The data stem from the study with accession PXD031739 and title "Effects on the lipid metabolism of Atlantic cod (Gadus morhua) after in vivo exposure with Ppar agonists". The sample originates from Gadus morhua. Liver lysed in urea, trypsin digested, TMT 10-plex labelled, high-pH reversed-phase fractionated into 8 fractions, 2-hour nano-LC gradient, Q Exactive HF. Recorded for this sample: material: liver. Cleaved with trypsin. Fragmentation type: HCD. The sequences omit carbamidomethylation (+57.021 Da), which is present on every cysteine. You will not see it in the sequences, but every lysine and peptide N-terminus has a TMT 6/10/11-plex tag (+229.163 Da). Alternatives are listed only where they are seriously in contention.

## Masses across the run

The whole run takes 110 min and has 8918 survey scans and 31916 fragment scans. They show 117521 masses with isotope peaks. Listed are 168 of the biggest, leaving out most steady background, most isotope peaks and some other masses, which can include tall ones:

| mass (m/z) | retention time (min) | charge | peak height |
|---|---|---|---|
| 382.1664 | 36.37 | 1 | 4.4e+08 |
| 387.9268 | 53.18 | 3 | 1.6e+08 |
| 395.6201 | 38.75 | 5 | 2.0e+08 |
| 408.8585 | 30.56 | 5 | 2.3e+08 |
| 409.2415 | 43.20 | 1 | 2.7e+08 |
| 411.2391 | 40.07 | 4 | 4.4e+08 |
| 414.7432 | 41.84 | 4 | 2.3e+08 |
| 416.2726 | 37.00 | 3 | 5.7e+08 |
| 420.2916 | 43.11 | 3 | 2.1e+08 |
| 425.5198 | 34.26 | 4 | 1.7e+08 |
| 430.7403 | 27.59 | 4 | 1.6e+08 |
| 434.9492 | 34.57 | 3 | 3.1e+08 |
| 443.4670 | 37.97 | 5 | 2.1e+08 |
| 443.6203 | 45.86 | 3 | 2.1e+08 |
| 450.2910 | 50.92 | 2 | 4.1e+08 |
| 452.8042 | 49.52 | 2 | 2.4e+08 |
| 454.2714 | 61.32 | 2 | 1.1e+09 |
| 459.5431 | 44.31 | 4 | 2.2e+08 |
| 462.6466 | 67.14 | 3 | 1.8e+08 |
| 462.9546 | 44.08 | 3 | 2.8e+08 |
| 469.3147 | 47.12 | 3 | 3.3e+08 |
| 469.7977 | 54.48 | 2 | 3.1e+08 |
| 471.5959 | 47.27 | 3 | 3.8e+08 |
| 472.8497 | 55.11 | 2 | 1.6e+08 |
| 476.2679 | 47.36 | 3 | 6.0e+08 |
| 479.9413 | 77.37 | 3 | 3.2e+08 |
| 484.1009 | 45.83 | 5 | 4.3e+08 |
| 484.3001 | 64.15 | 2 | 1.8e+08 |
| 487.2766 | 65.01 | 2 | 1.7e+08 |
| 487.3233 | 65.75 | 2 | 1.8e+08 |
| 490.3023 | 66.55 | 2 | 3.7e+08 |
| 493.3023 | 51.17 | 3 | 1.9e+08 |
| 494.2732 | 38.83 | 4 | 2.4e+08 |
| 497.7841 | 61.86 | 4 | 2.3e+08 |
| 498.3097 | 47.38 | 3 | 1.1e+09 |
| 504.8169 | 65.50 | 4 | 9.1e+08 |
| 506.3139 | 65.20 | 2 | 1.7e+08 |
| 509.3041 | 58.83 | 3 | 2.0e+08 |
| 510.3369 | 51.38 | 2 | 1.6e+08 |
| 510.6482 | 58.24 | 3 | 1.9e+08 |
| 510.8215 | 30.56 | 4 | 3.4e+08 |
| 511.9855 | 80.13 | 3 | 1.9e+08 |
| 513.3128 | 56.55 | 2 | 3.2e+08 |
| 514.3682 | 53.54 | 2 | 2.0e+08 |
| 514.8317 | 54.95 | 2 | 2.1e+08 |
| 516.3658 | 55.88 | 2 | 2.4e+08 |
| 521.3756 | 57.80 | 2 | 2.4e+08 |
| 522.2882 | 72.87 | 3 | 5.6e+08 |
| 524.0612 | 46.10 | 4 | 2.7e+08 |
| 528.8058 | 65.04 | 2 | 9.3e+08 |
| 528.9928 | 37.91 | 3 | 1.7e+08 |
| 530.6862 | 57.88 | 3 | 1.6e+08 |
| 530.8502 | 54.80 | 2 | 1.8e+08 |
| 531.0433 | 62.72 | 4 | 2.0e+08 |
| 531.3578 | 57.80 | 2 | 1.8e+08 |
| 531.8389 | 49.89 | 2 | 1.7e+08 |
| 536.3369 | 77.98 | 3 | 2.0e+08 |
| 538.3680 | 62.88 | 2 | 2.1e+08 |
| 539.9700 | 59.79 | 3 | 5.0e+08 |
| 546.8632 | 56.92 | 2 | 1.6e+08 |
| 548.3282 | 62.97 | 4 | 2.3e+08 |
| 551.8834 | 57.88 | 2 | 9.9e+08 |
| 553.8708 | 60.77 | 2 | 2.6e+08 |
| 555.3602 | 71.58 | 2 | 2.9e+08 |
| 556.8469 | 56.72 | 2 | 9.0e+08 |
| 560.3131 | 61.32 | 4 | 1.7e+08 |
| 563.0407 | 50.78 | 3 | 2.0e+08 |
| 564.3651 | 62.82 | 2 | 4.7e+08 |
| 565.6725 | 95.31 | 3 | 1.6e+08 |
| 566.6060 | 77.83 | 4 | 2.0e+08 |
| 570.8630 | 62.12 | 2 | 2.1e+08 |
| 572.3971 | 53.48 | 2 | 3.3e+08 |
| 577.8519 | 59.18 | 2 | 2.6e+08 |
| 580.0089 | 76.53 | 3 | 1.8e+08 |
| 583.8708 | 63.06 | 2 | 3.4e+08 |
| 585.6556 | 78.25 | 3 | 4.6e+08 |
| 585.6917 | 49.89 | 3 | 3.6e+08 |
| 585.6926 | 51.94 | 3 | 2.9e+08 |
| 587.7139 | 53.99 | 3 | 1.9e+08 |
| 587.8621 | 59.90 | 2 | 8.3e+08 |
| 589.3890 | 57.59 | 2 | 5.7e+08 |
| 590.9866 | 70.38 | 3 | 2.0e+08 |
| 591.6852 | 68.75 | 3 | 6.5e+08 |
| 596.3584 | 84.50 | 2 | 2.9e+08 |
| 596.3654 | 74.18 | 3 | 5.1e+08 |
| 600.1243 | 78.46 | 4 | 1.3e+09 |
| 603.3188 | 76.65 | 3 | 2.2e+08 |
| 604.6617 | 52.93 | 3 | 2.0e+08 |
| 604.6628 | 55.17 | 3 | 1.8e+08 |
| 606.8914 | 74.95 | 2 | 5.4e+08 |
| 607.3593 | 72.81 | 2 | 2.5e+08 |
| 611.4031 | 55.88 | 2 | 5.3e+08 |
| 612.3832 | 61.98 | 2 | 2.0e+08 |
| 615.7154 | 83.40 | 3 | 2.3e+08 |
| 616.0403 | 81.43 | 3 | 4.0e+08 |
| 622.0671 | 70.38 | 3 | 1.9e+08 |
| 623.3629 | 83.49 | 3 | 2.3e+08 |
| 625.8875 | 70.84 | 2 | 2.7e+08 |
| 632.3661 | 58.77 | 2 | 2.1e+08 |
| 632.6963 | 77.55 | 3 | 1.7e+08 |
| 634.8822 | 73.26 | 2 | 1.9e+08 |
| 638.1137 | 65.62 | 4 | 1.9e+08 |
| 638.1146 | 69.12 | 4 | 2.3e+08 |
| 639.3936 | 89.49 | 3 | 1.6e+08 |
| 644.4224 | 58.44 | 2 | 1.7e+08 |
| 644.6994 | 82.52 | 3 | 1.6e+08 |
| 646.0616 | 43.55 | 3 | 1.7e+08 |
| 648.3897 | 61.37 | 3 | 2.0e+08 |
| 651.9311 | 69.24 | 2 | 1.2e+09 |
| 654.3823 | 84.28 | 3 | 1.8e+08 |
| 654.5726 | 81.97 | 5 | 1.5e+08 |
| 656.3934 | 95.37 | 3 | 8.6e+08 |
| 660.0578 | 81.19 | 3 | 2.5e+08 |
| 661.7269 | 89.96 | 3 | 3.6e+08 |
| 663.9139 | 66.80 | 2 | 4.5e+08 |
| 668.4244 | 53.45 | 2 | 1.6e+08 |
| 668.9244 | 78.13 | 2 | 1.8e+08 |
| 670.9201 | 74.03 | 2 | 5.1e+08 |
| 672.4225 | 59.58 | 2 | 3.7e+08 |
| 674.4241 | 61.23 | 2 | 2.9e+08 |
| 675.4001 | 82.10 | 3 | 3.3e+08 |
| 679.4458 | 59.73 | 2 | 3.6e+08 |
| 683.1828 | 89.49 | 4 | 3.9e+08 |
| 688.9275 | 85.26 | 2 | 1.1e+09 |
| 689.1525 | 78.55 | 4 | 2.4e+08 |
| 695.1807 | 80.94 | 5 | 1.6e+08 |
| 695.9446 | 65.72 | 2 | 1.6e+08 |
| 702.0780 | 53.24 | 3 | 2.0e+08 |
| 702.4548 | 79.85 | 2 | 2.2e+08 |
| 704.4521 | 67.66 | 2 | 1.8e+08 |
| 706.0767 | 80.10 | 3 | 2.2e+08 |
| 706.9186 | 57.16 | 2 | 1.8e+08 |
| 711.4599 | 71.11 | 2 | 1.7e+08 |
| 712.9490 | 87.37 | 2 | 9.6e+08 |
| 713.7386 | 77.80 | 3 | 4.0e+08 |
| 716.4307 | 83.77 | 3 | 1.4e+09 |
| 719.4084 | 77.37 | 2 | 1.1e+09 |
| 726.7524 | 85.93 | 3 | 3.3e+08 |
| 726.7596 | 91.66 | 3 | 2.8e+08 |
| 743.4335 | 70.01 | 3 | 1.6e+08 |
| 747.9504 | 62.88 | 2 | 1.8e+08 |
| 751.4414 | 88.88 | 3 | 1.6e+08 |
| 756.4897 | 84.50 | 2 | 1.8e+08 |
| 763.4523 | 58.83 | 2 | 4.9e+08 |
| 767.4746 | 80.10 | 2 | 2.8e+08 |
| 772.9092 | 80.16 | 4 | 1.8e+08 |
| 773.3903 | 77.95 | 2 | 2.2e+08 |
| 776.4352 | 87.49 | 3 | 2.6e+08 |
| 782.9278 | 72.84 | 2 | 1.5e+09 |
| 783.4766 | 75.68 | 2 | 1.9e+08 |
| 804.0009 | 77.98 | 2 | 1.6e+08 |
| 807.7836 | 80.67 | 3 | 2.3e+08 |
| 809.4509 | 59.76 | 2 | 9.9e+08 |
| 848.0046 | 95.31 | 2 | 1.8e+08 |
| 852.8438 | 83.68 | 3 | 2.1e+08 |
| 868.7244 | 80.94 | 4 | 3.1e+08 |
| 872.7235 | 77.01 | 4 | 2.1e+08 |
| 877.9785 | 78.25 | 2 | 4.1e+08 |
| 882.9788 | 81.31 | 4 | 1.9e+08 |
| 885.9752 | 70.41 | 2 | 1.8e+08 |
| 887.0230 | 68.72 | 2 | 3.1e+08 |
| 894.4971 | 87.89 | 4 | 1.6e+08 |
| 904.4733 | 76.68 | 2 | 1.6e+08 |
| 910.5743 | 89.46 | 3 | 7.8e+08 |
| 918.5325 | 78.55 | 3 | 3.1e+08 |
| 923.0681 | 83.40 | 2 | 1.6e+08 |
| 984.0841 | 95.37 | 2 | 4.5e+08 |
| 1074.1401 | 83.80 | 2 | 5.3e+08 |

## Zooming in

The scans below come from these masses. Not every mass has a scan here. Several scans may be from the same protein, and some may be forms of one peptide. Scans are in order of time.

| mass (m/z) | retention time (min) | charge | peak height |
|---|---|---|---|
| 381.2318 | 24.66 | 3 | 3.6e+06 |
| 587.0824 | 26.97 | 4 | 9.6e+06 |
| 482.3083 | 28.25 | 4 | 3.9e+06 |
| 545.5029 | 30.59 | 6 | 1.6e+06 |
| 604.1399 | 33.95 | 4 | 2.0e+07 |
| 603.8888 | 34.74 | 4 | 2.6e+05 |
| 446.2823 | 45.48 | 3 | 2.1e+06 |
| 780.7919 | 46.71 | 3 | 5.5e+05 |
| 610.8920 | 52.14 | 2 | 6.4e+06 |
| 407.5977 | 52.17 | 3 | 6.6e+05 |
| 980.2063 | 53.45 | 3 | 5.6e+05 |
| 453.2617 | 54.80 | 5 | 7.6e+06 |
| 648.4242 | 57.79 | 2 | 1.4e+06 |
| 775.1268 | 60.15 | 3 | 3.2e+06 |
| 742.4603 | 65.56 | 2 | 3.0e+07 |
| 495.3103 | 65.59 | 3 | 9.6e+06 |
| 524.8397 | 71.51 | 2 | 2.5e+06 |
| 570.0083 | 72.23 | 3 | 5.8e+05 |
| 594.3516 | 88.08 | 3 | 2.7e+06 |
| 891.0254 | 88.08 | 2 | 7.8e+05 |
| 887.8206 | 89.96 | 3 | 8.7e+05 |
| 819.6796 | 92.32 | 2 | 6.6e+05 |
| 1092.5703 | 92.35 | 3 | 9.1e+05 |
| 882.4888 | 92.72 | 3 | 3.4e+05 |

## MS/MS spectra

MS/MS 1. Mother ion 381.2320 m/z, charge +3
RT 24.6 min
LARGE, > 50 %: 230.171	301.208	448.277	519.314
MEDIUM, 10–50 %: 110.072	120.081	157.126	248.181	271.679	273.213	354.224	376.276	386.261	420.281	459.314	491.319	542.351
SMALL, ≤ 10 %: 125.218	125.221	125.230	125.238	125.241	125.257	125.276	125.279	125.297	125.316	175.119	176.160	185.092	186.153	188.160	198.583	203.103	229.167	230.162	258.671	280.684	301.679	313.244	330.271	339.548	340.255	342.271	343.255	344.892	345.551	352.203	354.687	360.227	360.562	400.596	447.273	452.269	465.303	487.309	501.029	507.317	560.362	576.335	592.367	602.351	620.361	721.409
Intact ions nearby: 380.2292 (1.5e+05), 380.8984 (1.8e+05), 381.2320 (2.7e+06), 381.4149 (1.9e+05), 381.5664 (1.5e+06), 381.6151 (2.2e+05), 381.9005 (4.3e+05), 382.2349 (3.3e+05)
Peptide candidates: unassigned

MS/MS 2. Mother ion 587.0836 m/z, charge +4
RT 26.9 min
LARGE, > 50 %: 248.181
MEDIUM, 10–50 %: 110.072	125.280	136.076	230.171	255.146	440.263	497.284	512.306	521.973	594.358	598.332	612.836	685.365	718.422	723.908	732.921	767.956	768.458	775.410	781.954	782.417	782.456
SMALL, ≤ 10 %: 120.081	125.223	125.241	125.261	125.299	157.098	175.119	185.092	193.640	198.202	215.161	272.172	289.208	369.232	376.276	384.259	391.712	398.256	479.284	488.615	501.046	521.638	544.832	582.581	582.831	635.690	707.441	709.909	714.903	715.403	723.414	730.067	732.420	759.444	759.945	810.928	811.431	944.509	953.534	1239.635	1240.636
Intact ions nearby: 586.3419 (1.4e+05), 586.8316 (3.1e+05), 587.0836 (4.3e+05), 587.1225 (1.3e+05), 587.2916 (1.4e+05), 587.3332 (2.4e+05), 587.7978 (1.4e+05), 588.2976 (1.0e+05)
Peptide candidates:
- RAPGLAPGRPSSSVPSTGPAPR via the M+1 peak | confident
Marked peaks: 175.119 -> y_1, 193.640 -> b_1++, 230.171 -> cleaved tag, 255.146 -> y_2-NH3, 272.172 -> y_2, 369.232 -> b_9+++, 391.712 -> y_8++, 398.256 -> b_6++, 440.263 -> y_4, 488.615 -> b_13+++, 497.284 -> y_5, 521.638 -> b_14+++, 521.973 -> b_14+++ 13C, 544.832 -> b_9-NH3++, 582.581 -> precursor-NH3++++, 582.831 -> precursor-NH3++++ 13C, 594.358 -> b_4-NH3, 598.332 -> y_6, 635.690 -> b_18+++, 685.365 -> y_7, 707.441 -> b_5-NH3, 723.414 -> b_13-H2O++, 723.908 -> b_13-NH3++, 732.420 -> b_13++, 732.921 -> b_13++ 13C, 775.410 -> y_16++, 781.954 -> b_14++, 782.417 -> y_8, 782.456 -> b_14++ 13C, 810.928 -> y_17++, 811.431 -> y_17++ 13C, 944.509 -> y_20++, 1239.635 -> y_13, 1240.636 -> y_13 13C

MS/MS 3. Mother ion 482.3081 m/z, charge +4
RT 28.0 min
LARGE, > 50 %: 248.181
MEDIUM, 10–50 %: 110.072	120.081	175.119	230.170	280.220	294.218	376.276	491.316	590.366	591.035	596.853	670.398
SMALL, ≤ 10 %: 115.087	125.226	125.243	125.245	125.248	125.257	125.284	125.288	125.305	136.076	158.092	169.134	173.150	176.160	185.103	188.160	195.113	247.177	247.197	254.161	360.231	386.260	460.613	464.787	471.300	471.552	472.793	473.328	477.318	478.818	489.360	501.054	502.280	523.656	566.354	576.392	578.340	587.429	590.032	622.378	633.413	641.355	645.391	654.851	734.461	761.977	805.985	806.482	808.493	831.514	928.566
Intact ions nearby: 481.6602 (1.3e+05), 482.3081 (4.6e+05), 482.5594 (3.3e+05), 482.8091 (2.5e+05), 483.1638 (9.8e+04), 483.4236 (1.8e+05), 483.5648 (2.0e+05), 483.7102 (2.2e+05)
Peptide candidates:
- KPSARPPTGSLK | confident
Marked peaks: 230.170 -> cleaved tag, 294.218 -> b_1++, 376.276 -> y_1, 386.260 -> b_3++, 464.787 -> y_7++, 489.360 -> y_2, 491.316 -> b_5-NH3++, 576.392 -> y_3, 587.429 -> b_1, 633.413 -> y_4, 670.398 -> y_11++, 734.461 -> y_5, 831.514 -> y_6, 928.566 -> y_7

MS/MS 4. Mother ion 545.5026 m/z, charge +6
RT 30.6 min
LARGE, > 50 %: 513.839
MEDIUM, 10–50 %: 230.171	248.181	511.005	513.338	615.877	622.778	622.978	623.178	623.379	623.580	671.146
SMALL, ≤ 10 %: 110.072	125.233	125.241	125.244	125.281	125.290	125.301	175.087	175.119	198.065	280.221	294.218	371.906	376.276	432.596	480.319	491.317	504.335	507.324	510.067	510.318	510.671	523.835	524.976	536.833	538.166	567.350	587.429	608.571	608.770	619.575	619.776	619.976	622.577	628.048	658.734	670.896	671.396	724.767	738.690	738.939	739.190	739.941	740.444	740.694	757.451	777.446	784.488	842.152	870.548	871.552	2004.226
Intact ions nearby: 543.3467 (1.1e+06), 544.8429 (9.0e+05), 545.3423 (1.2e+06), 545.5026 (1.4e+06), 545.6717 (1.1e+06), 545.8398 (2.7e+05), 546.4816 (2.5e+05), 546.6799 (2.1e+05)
Peptide candidates:
- KPSARPPTGSLKEPSSPEKK via the M+1 peak | probable
Marked peaks: 230.171 -> cleaved tag, 294.218 -> b_1++, 376.276 -> y_1, 480.319 -> y_4++, 491.317 -> b_5-NH3++, 523.835 -> y_5++, 567.350 -> y_6++, 587.429 -> b_1, 615.877 -> y_7++, 658.734 -> y_12+++, 671.396 -> y_8-H2O++, 724.767 -> y_14+++

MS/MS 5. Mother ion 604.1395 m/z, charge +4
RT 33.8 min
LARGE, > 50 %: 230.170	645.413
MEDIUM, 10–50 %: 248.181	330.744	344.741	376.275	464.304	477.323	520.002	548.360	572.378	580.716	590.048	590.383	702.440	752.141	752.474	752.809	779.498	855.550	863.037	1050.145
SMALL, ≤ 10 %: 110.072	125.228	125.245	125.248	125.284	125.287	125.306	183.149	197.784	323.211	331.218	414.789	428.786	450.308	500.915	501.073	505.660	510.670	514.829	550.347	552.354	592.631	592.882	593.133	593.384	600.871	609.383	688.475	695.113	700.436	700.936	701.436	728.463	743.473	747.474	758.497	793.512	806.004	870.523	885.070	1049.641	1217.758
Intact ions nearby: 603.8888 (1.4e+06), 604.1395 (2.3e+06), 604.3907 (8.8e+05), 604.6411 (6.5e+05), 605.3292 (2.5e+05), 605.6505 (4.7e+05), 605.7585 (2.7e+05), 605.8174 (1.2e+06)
Peptide candidates:
- TKPAATATKPLPATK via the M+1 peak | confident
Marked peaks: 230.170 -> cleaved tag, 323.211 -> y_4++, 331.218 -> b_1, 344.741 -> b_2++, 376.275 -> y_1, 428.786 -> b_4++, 464.304 -> b_5++, 477.323 -> y_2, 514.829 -> b_6++, 520.002 -> b_9+++, 548.360 -> y_3, 550.347 -> b_7++, 552.354 -> b_10+++, 590.048 -> b_11+++, 590.383 -> b_11+++ 13C, 600.871 -> b_8++, 645.413 -> y_4, 688.475 -> b_2, 743.473 -> y_10++, 758.497 -> y_5, 779.498 -> b_9++, 806.004 -> y_12-NH3++, 855.550 -> y_6, 863.037 -> y_13++

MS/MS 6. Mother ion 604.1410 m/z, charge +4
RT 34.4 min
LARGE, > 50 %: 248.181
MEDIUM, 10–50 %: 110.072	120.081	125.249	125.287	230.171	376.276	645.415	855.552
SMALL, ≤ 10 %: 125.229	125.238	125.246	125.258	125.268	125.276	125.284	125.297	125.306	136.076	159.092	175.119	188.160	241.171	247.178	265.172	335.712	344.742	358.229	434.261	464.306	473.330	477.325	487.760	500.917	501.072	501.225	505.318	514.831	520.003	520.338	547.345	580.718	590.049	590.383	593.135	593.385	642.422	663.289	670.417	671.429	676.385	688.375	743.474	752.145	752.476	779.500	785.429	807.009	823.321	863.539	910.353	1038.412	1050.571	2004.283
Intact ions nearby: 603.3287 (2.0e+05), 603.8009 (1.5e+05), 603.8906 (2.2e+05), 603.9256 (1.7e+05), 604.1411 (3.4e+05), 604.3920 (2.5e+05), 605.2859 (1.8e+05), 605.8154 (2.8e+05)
Peptide candidates:
- TKPAATATKPLPATK via the M+1 peak | confident
Marked peaks: 230.171 -> cleaved tag, 344.742 -> b_2++, 376.276 -> y_1, 464.306 -> b_5++, 477.325 -> y_2, 514.831 -> b_6++, 520.003 -> b_9+++, 520.338 -> b_9+++ 13C, 590.049 -> b_11+++, 590.383 -> b_11+++ 13C, 645.415 -> y_4, 743.474 -> y_10++, 779.500 -> b_9++, 855.552 -> y_6

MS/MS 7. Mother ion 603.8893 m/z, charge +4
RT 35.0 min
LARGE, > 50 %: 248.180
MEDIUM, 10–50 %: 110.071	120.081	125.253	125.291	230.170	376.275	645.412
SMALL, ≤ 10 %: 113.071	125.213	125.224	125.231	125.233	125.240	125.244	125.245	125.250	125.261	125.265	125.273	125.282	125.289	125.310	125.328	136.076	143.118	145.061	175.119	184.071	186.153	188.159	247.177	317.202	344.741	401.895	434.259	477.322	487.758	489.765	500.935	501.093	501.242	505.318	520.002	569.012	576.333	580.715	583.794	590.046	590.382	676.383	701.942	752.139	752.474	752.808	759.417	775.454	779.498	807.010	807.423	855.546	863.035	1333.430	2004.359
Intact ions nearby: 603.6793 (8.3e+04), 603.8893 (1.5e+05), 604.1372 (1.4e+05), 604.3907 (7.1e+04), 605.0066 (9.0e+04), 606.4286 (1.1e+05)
Peptide candidates:
- TKPAATATKPLPATK | likely
Marked peaks: 230.170 -> cleaved tag, 344.741 -> b_2++, 376.275 -> y_1, 477.322 -> y_2, 520.002 -> b_9+++, 590.046 -> b_11+++, 590.382 -> b_11+++ 13C, 645.412 -> y_4, 779.498 -> b_9++, 855.546 -> y_6, 863.035 -> y_13++

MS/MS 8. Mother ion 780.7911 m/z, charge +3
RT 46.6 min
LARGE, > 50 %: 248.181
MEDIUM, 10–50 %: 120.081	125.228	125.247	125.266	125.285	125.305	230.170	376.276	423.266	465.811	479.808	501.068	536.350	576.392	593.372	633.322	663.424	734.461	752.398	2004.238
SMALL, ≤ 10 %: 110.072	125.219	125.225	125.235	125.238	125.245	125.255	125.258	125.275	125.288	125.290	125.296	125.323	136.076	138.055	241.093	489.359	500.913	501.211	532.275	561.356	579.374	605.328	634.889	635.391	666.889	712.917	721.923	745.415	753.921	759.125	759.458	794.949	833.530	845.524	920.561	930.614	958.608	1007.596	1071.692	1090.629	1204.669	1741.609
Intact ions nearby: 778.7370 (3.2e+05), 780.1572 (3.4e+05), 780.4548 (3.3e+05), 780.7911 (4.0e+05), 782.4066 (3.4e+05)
Peptide candidates:
- KSGNIINM[Oxidation]SSVASSIK via the M+1 peak | confident
Marked peaks: 230.170 -> cleaved tag, 376.276 -> y_1, 423.266 -> b_4++, 479.808 -> b_5++, 489.359 -> y_2, 536.350 -> b_6++, 576.392 -> y_3, 593.372 -> b_7++, 663.424 -> y_4, 666.889 -> b_8++, 734.461 -> y_5, 745.415 -> b_10-NH3++, 753.921 -> b_10++, 759.125 -> precursor-CH4SO+++, 759.458 -> precursor-CH4SO+++ 13C, 794.949 -> b_11-NH3++, 833.530 -> y_6, 845.524 -> b_4, 920.561 -> y_7, 930.614 -> a_5, 958.608 -> b_5, 1007.596 -> y_8, 1071.692 -> b_6, 1090.629 -> y_9-CH4SO, 1204.669 -> y_10-CH4SO

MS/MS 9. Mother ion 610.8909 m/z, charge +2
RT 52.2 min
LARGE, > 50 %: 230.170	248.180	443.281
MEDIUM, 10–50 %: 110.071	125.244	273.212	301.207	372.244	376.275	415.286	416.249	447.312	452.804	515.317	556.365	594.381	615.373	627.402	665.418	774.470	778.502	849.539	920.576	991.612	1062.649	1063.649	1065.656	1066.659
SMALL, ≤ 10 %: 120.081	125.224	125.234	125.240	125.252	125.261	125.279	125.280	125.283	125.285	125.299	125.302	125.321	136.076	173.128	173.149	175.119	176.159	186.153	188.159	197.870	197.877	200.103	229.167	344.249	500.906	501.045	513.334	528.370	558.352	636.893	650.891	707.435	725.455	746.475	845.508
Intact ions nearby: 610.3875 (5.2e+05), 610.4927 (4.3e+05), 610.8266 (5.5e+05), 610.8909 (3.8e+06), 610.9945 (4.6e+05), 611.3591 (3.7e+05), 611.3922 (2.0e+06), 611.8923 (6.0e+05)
Peptide candidates:
- AAAIAFAK | confident
Marked peaks: 120.081 -> Imm-F, 230.170 -> cleaved tag, 273.212 -> a_1, 301.207 -> b_1, 344.249 -> a_2, 372.244 -> b_2, 376.275 -> y_1, 415.286 -> a_3, 443.281 -> b_3, 447.312 -> y_2, 528.370 -> a_4, 556.365 -> b_4, 594.381 -> y_3, 627.402 -> b_5, 665.418 -> y_4, 746.475 -> a_6, 774.470 -> b_6, 778.502 -> y_5, 845.508 -> b_7, 849.539 -> y_6, 920.576 -> y_7

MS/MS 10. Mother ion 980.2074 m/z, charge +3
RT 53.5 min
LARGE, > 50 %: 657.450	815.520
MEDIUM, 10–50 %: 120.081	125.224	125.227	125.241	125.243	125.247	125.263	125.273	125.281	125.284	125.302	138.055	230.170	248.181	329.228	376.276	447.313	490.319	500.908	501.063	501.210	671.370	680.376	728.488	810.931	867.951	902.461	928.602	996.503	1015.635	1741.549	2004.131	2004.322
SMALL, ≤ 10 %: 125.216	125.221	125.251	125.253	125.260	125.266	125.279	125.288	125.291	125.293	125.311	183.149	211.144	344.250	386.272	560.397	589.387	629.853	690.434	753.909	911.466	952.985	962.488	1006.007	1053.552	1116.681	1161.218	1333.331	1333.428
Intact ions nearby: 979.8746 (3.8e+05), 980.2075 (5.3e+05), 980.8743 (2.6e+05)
Peptide candidates:
- RPASSLNTTTTFNNSTSISAPLAK via the M+1 peak | confident
Marked peaks: 120.081 -> Imm-F, 183.149 -> PL-CO internal, 211.144 -> PL internal, 230.170 -> cleaved tag, 329.228 -> y_4++, 376.276 -> y_1, 386.272 -> b_1, 447.313 -> y_2, 560.397 -> y_3, 629.853 -> b_10++, 657.450 -> y_4, 671.370 -> b_11-H2O++, 680.376 -> b_11++, 728.488 -> y_5, 753.909 -> b_12++, 810.931 -> b_13++, 815.520 -> y_6, 867.951 -> b_14++, 902.461 -> b_15-H2O++, 911.466 -> b_15++, 928.602 -> y_7, 952.985 -> b_16-H2O++, 996.503 -> b_17-H2O++, 1015.635 -> y_8, 1116.681 -> y_9

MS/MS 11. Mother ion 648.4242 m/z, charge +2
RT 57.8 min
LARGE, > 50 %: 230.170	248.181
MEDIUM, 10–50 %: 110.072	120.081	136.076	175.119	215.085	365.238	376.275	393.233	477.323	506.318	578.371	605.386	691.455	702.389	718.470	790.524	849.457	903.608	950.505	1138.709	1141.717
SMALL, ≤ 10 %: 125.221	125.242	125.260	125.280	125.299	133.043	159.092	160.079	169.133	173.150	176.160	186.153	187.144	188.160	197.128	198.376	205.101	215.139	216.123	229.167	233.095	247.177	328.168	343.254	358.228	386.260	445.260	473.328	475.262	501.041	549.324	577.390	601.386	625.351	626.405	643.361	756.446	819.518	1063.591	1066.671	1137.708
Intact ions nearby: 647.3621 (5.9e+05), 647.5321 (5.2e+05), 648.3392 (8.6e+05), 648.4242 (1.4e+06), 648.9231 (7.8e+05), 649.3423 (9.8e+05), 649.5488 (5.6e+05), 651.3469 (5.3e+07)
Peptide candidates:
- YIVLTTK | probable
Marked peaks: 136.076 -> Imm-Y, 230.170 -> cleaved tag, 365.238 -> a_1, 376.275 -> y_1, 393.233 -> b_1, 477.323 -> y_2, 506.318 -> b_2, 577.390 -> a_3, 578.371 -> y_3, 605.386 -> b_3, 691.455 -> y_4, 718.470 -> b_4, 790.524 -> y_5, 819.518 -> b_5, 903.608 -> y_6

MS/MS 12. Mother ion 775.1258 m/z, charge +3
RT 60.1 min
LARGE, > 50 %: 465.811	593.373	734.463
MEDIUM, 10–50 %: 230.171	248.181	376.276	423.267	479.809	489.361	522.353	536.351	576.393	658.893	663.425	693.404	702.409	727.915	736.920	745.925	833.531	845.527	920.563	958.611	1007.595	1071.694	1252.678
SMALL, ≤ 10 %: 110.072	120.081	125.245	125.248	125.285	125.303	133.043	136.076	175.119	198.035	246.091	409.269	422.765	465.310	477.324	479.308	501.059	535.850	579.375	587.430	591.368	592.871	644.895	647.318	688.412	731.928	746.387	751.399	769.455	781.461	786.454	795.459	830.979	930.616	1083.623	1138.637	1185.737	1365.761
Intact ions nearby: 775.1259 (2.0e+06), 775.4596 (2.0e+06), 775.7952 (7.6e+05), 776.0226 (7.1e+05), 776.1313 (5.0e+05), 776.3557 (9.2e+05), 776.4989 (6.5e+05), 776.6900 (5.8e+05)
Peptide candidates:
- KSGNIINMSSVASSIK | confident
Marked peaks: 230.171 -> cleaved tag, 246.091 -> NM internal, 376.276 -> y_1, 423.267 -> b_4++, 479.809 -> b_5++, 489.361 -> y_2, 536.351 -> b_6++, 576.393 -> y_3, 587.430 -> b_1, 593.373 -> b_7++, 658.893 -> b_8++, 663.425 -> y_4, 693.404 -> b_9-H2O++, 702.409 -> b_9++, 734.463 -> y_5, 736.920 -> b_10-H2O++, 745.925 -> b_10++, 769.455 -> precursor-NH3+++, 786.454 -> b_11-H2O++, 795.459 -> b_11++, 830.979 -> b_12++, 833.531 -> y_6, 845.527 -> b_4, 920.563 -> y_7, 930.616 -> a_5, 958.611 -> b_5, 1007.595 -> y_8, 1071.694 -> b_6, 1138.637 -> y_9, 1185.737 -> b_7, 1252.678 -> y_10, 1365.761 -> y_11

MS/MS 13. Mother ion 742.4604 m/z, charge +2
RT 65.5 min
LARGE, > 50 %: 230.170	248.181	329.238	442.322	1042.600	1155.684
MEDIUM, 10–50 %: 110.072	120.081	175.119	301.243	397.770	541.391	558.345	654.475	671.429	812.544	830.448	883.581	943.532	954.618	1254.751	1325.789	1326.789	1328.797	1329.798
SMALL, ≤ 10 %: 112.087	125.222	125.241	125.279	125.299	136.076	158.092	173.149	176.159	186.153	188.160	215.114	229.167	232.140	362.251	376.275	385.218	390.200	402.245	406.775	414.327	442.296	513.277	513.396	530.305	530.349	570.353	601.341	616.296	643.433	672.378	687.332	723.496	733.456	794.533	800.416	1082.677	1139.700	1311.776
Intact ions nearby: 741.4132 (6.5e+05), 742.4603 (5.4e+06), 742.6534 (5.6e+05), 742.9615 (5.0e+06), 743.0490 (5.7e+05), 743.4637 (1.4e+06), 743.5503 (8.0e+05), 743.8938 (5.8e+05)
Peptide candidates:
- VIVLSAAAQGIGR | confident
Marked peaks: 112.087 -> Imm-R-NH3, 158.092 -> y_1-NH3, 175.119 -> y_1, 215.114 -> y_2-NH3, 230.170 -> cleaved tag, 232.140 -> y_2, 301.243 -> a_1, 329.238 -> b_1, 385.218 -> y_4-NH3, 402.245 -> y_4, 414.327 -> a_2, 442.322 -> b_2, 513.277 -> y_5-NH3, 513.396 -> a_3, 530.305 -> y_5, 541.391 -> b_3, 601.341 -> y_6, 654.475 -> b_4, 672.378 -> y_7, 723.496 -> b_5-H2O, 733.456 -> precursor-H2O++, 794.533 -> b_6-H2O, 812.544 -> b_6, 830.448 -> y_9, 883.581 -> b_7, 943.532 -> y_10, 954.618 -> b_8, 1042.600 -> y_11, 1082.677 -> b_9, 1139.700 -> b_10, 1155.684 -> y_12

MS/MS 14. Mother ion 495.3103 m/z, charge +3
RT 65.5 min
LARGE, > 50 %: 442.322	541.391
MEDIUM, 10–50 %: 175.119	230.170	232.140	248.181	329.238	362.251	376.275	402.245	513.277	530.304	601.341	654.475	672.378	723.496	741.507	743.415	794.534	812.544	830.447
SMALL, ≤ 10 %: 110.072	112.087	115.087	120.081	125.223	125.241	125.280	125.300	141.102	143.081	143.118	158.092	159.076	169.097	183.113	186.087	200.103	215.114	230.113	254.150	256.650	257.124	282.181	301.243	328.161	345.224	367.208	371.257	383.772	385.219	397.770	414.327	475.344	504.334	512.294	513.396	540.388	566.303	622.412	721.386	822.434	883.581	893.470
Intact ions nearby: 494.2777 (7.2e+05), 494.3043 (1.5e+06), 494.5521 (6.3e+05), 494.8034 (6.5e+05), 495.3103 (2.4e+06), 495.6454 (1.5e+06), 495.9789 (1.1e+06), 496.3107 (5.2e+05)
The same neutral mass as scan 13, in a different charge state and at about the same time. Shared peaks include that scan's b_7, y_1, y_2, y_4, y_5, y_6, y_7 and y_9.
Peptide candidates:
- VIVLSAAAQGIGR | confident
Marked peaks: 112.087 -> Imm-R-NH3, 115.087 -> AA-CO internal, 143.081 -> AA internal, 158.092 -> y_1-NH3, 159.076 -> SA internal, 175.119 -> y_1, 186.087 -> QG internal, 200.103 -> AQ internal, 215.114 -> y_2-NH3, 230.113 -> SAA internal, 230.170 -> cleaved tag, 232.140 -> y_2, 257.124 -> AQG internal, 301.243 -> a_1, 328.161 -> AAQG internal, 329.238 -> b_1, 345.224 -> y_3, 385.219 -> y_4-NH3, 402.245 -> y_4, 414.327 -> a_2, 442.322 -> b_2, 513.277 -> y_5-NH3, 513.396 -> a_3, 530.304 -> y_5, 541.391 -> b_3, 601.341 -> y_6, 654.475 -> b_4, 672.378 -> y_7, 723.496 -> b_5-H2O, 741.507 -> b_5, 743.415 -> y_8, 794.534 -> b_6-H2O, 812.544 -> b_6, 830.447 -> y_9, 883.581 -> b_7

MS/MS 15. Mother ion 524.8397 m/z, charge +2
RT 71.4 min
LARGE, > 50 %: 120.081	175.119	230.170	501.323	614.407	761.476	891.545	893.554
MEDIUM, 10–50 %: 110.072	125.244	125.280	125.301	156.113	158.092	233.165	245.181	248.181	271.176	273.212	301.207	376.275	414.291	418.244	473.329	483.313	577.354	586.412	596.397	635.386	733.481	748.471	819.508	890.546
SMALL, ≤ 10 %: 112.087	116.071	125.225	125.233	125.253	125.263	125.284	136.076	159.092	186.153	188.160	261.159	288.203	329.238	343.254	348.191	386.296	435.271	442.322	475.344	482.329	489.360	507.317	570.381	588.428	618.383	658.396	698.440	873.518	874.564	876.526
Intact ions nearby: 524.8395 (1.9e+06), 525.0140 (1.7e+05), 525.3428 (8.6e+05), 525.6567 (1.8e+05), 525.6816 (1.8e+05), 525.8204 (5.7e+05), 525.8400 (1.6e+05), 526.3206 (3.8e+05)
Peptide candidates:
- AISLFLR | confident
Marked peaks: 112.087 -> Imm-R-NH3, 120.081 -> Imm-F, 158.092 -> y_1-NH3, 175.119 -> y_1, 230.170 -> cleaved tag, 233.165 -> LF-CO internal, 261.159 -> LF internal, 271.176 -> y_2-NH3, 273.212 -> a_1, 288.203 -> y_2, 301.207 -> b_1, 348.191 -> SLF internal, 386.296 -> a_2, 414.291 -> b_2, 418.244 -> y_3-NH3, 435.271 -> y_3, 473.329 -> a_3, 483.313 -> b_3-H2O, 501.323 -> b_3, 586.412 -> a_4, 596.397 -> b_4-H2O, 614.407 -> b_4, 635.386 -> y_5, 733.481 -> a_5, 748.471 -> y_6, 761.476 -> b_5, 874.564 -> b_6

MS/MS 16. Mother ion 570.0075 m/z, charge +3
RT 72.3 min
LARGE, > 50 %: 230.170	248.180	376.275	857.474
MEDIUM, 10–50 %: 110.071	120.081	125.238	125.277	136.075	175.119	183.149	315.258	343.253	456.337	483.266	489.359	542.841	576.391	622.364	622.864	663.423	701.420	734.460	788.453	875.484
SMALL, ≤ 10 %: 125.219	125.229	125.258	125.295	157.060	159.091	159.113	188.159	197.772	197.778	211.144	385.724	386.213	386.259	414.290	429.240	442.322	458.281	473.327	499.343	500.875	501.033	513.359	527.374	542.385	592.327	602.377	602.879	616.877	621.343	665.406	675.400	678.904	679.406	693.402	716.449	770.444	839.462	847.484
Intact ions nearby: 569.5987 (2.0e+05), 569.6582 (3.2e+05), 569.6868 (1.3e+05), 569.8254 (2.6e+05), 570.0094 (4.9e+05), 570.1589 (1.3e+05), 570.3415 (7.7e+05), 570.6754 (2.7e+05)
Compared with scan 12, this peptide measures about 615.35 Da lighter. Recurring here: scan 12's y_1, y_2, y_3, y_4 and y_5. Moved by the same mass: that scan's b_5 to 343.253 (b_1 here), b_6 to 456.337 (b_2 here).
Peptide candidates:
- IINMSSVASSIK | confident
Marked peaks: 230.170 -> cleaved tag, 315.258 -> a_1, 343.253 -> b_1, 376.275 -> y_1, 456.337 -> b_2, 489.359 -> y_2, 542.385 -> a_3, 576.391 -> y_3, 663.423 -> y_4, 701.420 -> b_4, 716.449 -> y_5-H2O, 734.460 -> y_5, 770.444 -> b_5-H2O, 788.453 -> b_5, 847.484 -> a_6, 857.474 -> b_6-H2O, 875.484 -> b_6

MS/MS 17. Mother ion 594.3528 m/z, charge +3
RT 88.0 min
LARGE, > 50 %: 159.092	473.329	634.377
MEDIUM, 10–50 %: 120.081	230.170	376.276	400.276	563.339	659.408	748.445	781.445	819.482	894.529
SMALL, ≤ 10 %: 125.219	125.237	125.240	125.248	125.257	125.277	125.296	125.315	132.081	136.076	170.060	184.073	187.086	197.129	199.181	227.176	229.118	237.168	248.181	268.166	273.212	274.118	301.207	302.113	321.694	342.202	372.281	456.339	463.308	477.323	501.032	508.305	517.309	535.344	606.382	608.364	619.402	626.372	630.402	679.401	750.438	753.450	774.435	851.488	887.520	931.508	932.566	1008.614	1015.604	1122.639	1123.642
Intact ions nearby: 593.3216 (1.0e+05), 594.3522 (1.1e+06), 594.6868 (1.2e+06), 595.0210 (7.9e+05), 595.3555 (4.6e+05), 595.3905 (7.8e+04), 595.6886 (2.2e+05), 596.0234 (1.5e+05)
Peptide candidates:
- AVYAFLLDWPK | confident
Marked peaks: 120.081 -> Imm-F, 136.076 -> Imm-Y, 159.092 -> Imm-W, 199.181 -> LL-CO internal, 227.176 -> LL internal, 229.118 -> LD internal, 230.170 -> cleaved tag, 237.168 -> y_2++, 273.212 -> a_1, 274.118 -> DW-CO internal, 301.207 -> b_1, 302.113 -> DW internal, 321.694 -> y_3-NH3++, 342.202 -> LLD internal, 372.281 -> a_2, 376.276 -> y_1, 400.276 -> b_2, 473.329 -> y_2, 535.344 -> a_3, 563.339 -> b_3, 606.382 -> a_4, 634.377 -> b_4, 659.408 -> y_3, 753.450 -> a_5, 774.435 -> y_4, 781.445 -> b_5, 887.520 -> y_5, 894.529 -> b_6, 1122.639 -> b_8, 1123.642 -> b_8 13C

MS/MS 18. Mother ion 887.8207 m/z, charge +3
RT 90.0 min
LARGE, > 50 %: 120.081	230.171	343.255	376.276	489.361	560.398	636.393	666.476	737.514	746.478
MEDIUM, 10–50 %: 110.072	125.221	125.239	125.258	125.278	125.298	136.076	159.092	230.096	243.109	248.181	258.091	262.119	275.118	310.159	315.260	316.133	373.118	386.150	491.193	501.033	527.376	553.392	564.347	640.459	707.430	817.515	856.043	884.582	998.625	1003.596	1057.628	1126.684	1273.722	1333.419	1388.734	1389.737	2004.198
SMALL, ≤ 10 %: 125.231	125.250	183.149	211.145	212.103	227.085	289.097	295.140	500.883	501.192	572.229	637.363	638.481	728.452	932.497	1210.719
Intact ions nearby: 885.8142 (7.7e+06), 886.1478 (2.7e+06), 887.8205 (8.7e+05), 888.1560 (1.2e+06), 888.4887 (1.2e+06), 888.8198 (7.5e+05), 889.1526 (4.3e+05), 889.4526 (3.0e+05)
Peptide candidates:
- LPLLAFNQM[Oxidation]PCQWAWALK | confident
Marked peaks: 120.081 -> Imm-F, 159.092 -> Imm-W, 183.149 -> PL-CO internal, 211.145 -> PL internal, 230.096 -> PC-CO internal, 230.171 -> cleaved tag, 243.109 -> NQ internal, 258.091 -> PC internal, 262.119 -> FN internal, 289.097 -> CQ internal, 315.260 -> a_1, 343.255 -> b_1, 376.276 -> y_1, 386.150 -> PCQ internal, 489.361 -> y_2, 553.392 -> b_3, 560.398 -> y_3, 572.229 -> PCQW internal, 638.481 -> a_4, 666.476 -> b_4, 737.514 -> b_5, 746.478 -> y_4, 817.515 -> y_5, 884.582 -> b_6, 998.625 -> b_7, 1003.596 -> y_6, 1126.684 -> b_8, 1273.722 -> b_9, 1388.734 -> y_9, 1389.737 -> y_9 13C

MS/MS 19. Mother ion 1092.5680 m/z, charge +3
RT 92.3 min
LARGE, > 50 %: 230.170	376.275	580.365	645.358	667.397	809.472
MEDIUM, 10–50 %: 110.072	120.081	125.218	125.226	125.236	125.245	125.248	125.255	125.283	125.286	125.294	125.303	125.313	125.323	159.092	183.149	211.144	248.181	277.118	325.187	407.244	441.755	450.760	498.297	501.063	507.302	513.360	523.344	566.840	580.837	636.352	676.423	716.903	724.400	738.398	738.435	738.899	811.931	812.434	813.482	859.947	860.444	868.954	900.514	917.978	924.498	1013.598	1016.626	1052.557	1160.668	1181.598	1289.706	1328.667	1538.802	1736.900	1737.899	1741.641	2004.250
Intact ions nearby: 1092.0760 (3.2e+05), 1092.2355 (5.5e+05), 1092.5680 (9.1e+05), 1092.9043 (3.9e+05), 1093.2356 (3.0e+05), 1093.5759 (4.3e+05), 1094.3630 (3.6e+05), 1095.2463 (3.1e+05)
Peptide candidates:
- LGLYHSLFEWFNPLFEQDAASGFK via the M+1 peak | probable
- LGLYHSLFEWFN[Deamidated]PLFEQDAASGFK | unlikely
The extra dalton could be deamidation or an isotope peak.
Marked peaks (top candidate): 110.072 -> Imm-H, 120.081 -> Imm-F, 159.092 -> Imm-W, 183.149 -> PL-CO internal, 211.144 -> PL internal, 230.170 -> cleaved tag, 277.118 -> FE internal, 325.187 -> NPL internal, 376.275 -> y_1, 407.244 -> b_5++, 441.755 -> b_6-H2O++, 450.760 -> b_6++, 498.297 -> b_7-H2O++, 507.302 -> b_7++, 513.360 -> b_3, 523.344 -> y_2, 580.365 -> y_3, 580.837 -> b_8++, 636.352 -> b_9-H2O++, 645.358 -> b_9++, 667.397 -> y_4, 676.423 -> b_4, 738.398 -> b_10++, 738.435 -> y_5, 738.899 -> b_10++ 13C, 809.472 -> y_6, 811.931 -> b_11++, 812.434 -> b_11++ 13C, 813.482 -> b_5, 859.947 -> b_12-H2O++, 860.444 -> b_12-NH3++, 868.954 -> b_12++, 900.514 -> b_6, 924.498 -> y_7, 1013.598 -> b_7, 1052.557 -> y_8, 1160.668 -> b_8, 1181.598 -> y_9, 1289.706 -> b_9, 1328.667 -> y_10, 1538.802 -> y_12, 1736.900 -> b_12, 1737.899 -> b_12 13C

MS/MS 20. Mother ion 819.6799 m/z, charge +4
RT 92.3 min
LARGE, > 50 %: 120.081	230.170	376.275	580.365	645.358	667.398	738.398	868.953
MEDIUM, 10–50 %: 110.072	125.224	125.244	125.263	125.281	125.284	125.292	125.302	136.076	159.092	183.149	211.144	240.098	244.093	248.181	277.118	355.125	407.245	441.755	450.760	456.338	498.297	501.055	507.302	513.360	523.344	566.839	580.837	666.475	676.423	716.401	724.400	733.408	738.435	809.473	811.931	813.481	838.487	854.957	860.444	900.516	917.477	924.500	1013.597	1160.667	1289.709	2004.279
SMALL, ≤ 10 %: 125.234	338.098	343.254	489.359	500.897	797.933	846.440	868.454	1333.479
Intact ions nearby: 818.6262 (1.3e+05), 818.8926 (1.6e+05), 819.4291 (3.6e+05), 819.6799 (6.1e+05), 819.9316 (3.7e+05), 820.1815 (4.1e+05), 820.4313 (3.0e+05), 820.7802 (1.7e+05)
Peptide candidates:
- LGLYHSLFEWFNPLFEQDAASGFK via the M+1 peak | confident
Marked peaks: 110.072 -> Imm-H, 120.081 -> Imm-F, 136.076 -> Imm-Y, 159.092 -> Imm-W, 183.149 -> PL-CO internal, 211.144 -> PL internal, 230.170 -> cleaved tag, 244.093 -> QD internal, 277.118 -> FE internal, 343.254 -> b_1, 376.275 -> y_1, 407.245 -> b_5++, 441.755 -> b_6-H2O++, 450.760 -> b_6++, 498.297 -> b_7-H2O++, 507.302 -> b_7++, 513.360 -> b_3, 523.344 -> y_2, 580.365 -> y_3, 580.837 -> b_8++, 645.358 -> b_9++, 667.398 -> y_4, 676.423 -> b_4, 738.398 -> b_10++, 738.435 -> y_5, 809.473 -> y_6, 811.931 -> b_11++, 813.481 -> b_5, 860.444 -> b_12-NH3++, 868.953 -> b_12++, 900.516 -> b_6, 917.477 -> b_13++, 924.500 -> y_7, 1013.597 -> b_7, 1160.667 -> b_8, 1289.709 -> b_9

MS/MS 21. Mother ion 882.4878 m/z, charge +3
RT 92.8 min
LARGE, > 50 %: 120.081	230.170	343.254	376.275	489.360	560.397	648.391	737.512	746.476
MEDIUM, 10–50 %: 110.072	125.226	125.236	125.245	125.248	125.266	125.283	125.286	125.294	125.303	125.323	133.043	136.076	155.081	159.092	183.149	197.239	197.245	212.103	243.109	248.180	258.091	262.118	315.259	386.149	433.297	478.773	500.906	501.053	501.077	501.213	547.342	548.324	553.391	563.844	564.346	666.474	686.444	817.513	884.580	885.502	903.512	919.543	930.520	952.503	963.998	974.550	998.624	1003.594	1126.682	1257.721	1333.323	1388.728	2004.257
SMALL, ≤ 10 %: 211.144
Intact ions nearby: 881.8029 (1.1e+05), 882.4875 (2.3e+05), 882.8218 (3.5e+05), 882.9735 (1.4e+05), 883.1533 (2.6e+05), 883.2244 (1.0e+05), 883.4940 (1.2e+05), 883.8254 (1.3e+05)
Against scan 18, this peptide measures about 16.00 Da lighter. Shared peaks include scan 18's b_8, y_1, y_2, y_3, y_4, y_5, y_6 and y_9. Shifted by that mass: scan 18's b_9 to 1257.721.
Peptide candidates:
- LPLLAFNQMPCQWAWALK | confident
Marked peaks: 120.081 -> Imm-F, 133.043 -> Imm-C(cam), 159.092 -> Imm-W, 183.149 -> PL-CO internal, 211.144 -> PL internal, 230.170 -> cleaved tag, 243.109 -> NQ internal, 258.091 -> PC internal, 262.118 -> FN internal, 315.259 -> a_1, 343.254 -> b_1, 376.275 -> y_1, 386.149 -> PCQ internal, 489.360 -> y_2, 553.391 -> b_3, 560.397 -> y_3, 666.474 -> b_4, 737.512 -> b_5, 746.476 -> y_4, 817.513 -> y_5, 884.580 -> b_6, 998.624 -> b_7, 1003.594 -> y_6, 1126.682 -> b_8, 1257.721 -> b_9, 1388.728 -> y_9

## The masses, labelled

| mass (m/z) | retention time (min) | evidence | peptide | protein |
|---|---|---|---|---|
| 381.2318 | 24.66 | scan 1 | unknown | - |
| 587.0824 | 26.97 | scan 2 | RAPGLAPGRPSSSVPSTGPAPR via the M+1 peak | Microtubule-associated protein (A0A8C4ZX27) |
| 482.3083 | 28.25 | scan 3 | KPSARPPTGSLK | Microtubule-associated protein (A0A8C4ZX27) |
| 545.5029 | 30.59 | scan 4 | KPSARPPTGSLKEPSSPEKK via the M+1 peak | Microtubule-associated protein (A0A8C4ZX27) |
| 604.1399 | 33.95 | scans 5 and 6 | TKPAATATKPLPATK via the M+1 peak | Microtubule-associated protein (A0A8C4ZX27) |
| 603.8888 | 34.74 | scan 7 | TKPAATATKPLPATK (uncertain) | Microtubule-associated protein (A0A8C4ZX27), if the peptide is right |
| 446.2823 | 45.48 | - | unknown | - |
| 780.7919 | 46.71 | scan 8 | KSGNIINM[Oxidation]SSVASSIK via the M+1 peak | BDH2 |
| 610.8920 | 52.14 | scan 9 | AAAIAFAK | BDH2 |
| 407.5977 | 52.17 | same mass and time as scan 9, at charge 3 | AAAIAFAK | BDH2 |
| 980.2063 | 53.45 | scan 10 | RPASSLNTTTTFNNSTSISAPLAK via the M+1 peak | Microtubule-associated protein (A0A8C4ZX27) |
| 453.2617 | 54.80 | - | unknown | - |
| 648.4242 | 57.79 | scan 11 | YIVLTTK | fuca2 |
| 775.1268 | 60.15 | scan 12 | KSGNIINMSSVASSIK | BDH2 |
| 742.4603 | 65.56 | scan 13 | VIVLSAAAQGIGR | BDH2 |
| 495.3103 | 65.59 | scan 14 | VIVLSAAAQGIGR | BDH2 |
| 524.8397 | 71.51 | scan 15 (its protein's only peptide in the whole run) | AISLFLR | eng (rests on one peptide) |
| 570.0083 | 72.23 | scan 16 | IINMSSVASSIK | BDH2 |
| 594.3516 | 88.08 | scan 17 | AVYAFLLDWPK | fuca2 |
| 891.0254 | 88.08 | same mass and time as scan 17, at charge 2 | AVYAFLLDWPK | fuca2 |
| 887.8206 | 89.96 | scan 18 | LPLLAFNQM[Oxidation]PCQWAWALK | fuca2 |
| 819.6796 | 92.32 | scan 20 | LGLYHSLFEWFNPLFEQDAASGFK via the M+1 peak | fuca2 |
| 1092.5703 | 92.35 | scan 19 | LGLYHSLFEWFNPLFEQDAASGFK via the M+1 peak | fuca2 |
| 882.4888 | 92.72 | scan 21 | LPLLAFNQMPCQWAWALK | fuca2 |

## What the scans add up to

- Scans 2, 3, 4, 5, 6 and 10: 5 peptides of Microtubule-associated protein (A0A8C4ZX27). These scans cover residues 1119-1153, 1166-1189 and 1207-1228 of its 1551 residues. Scan 7 may belong here too.
- Scans 8, 9, 12, 13, 14 and 16: 4 peptides of Dehydrogenase/reductase SDR family member 6 (BDH2, A0A8C5AVF9). These scans cover residues 37-57 and 153-168 of its 274 residues.
- Scans 11, 17, 18, 19, 20 and 21: 4 peptides of Alpha-L-fucosidase (fuca2, A0A8C4ZFG2). These scans cover residues 116-122, 165-188, 382-392 and 433-450 of its 455 residues.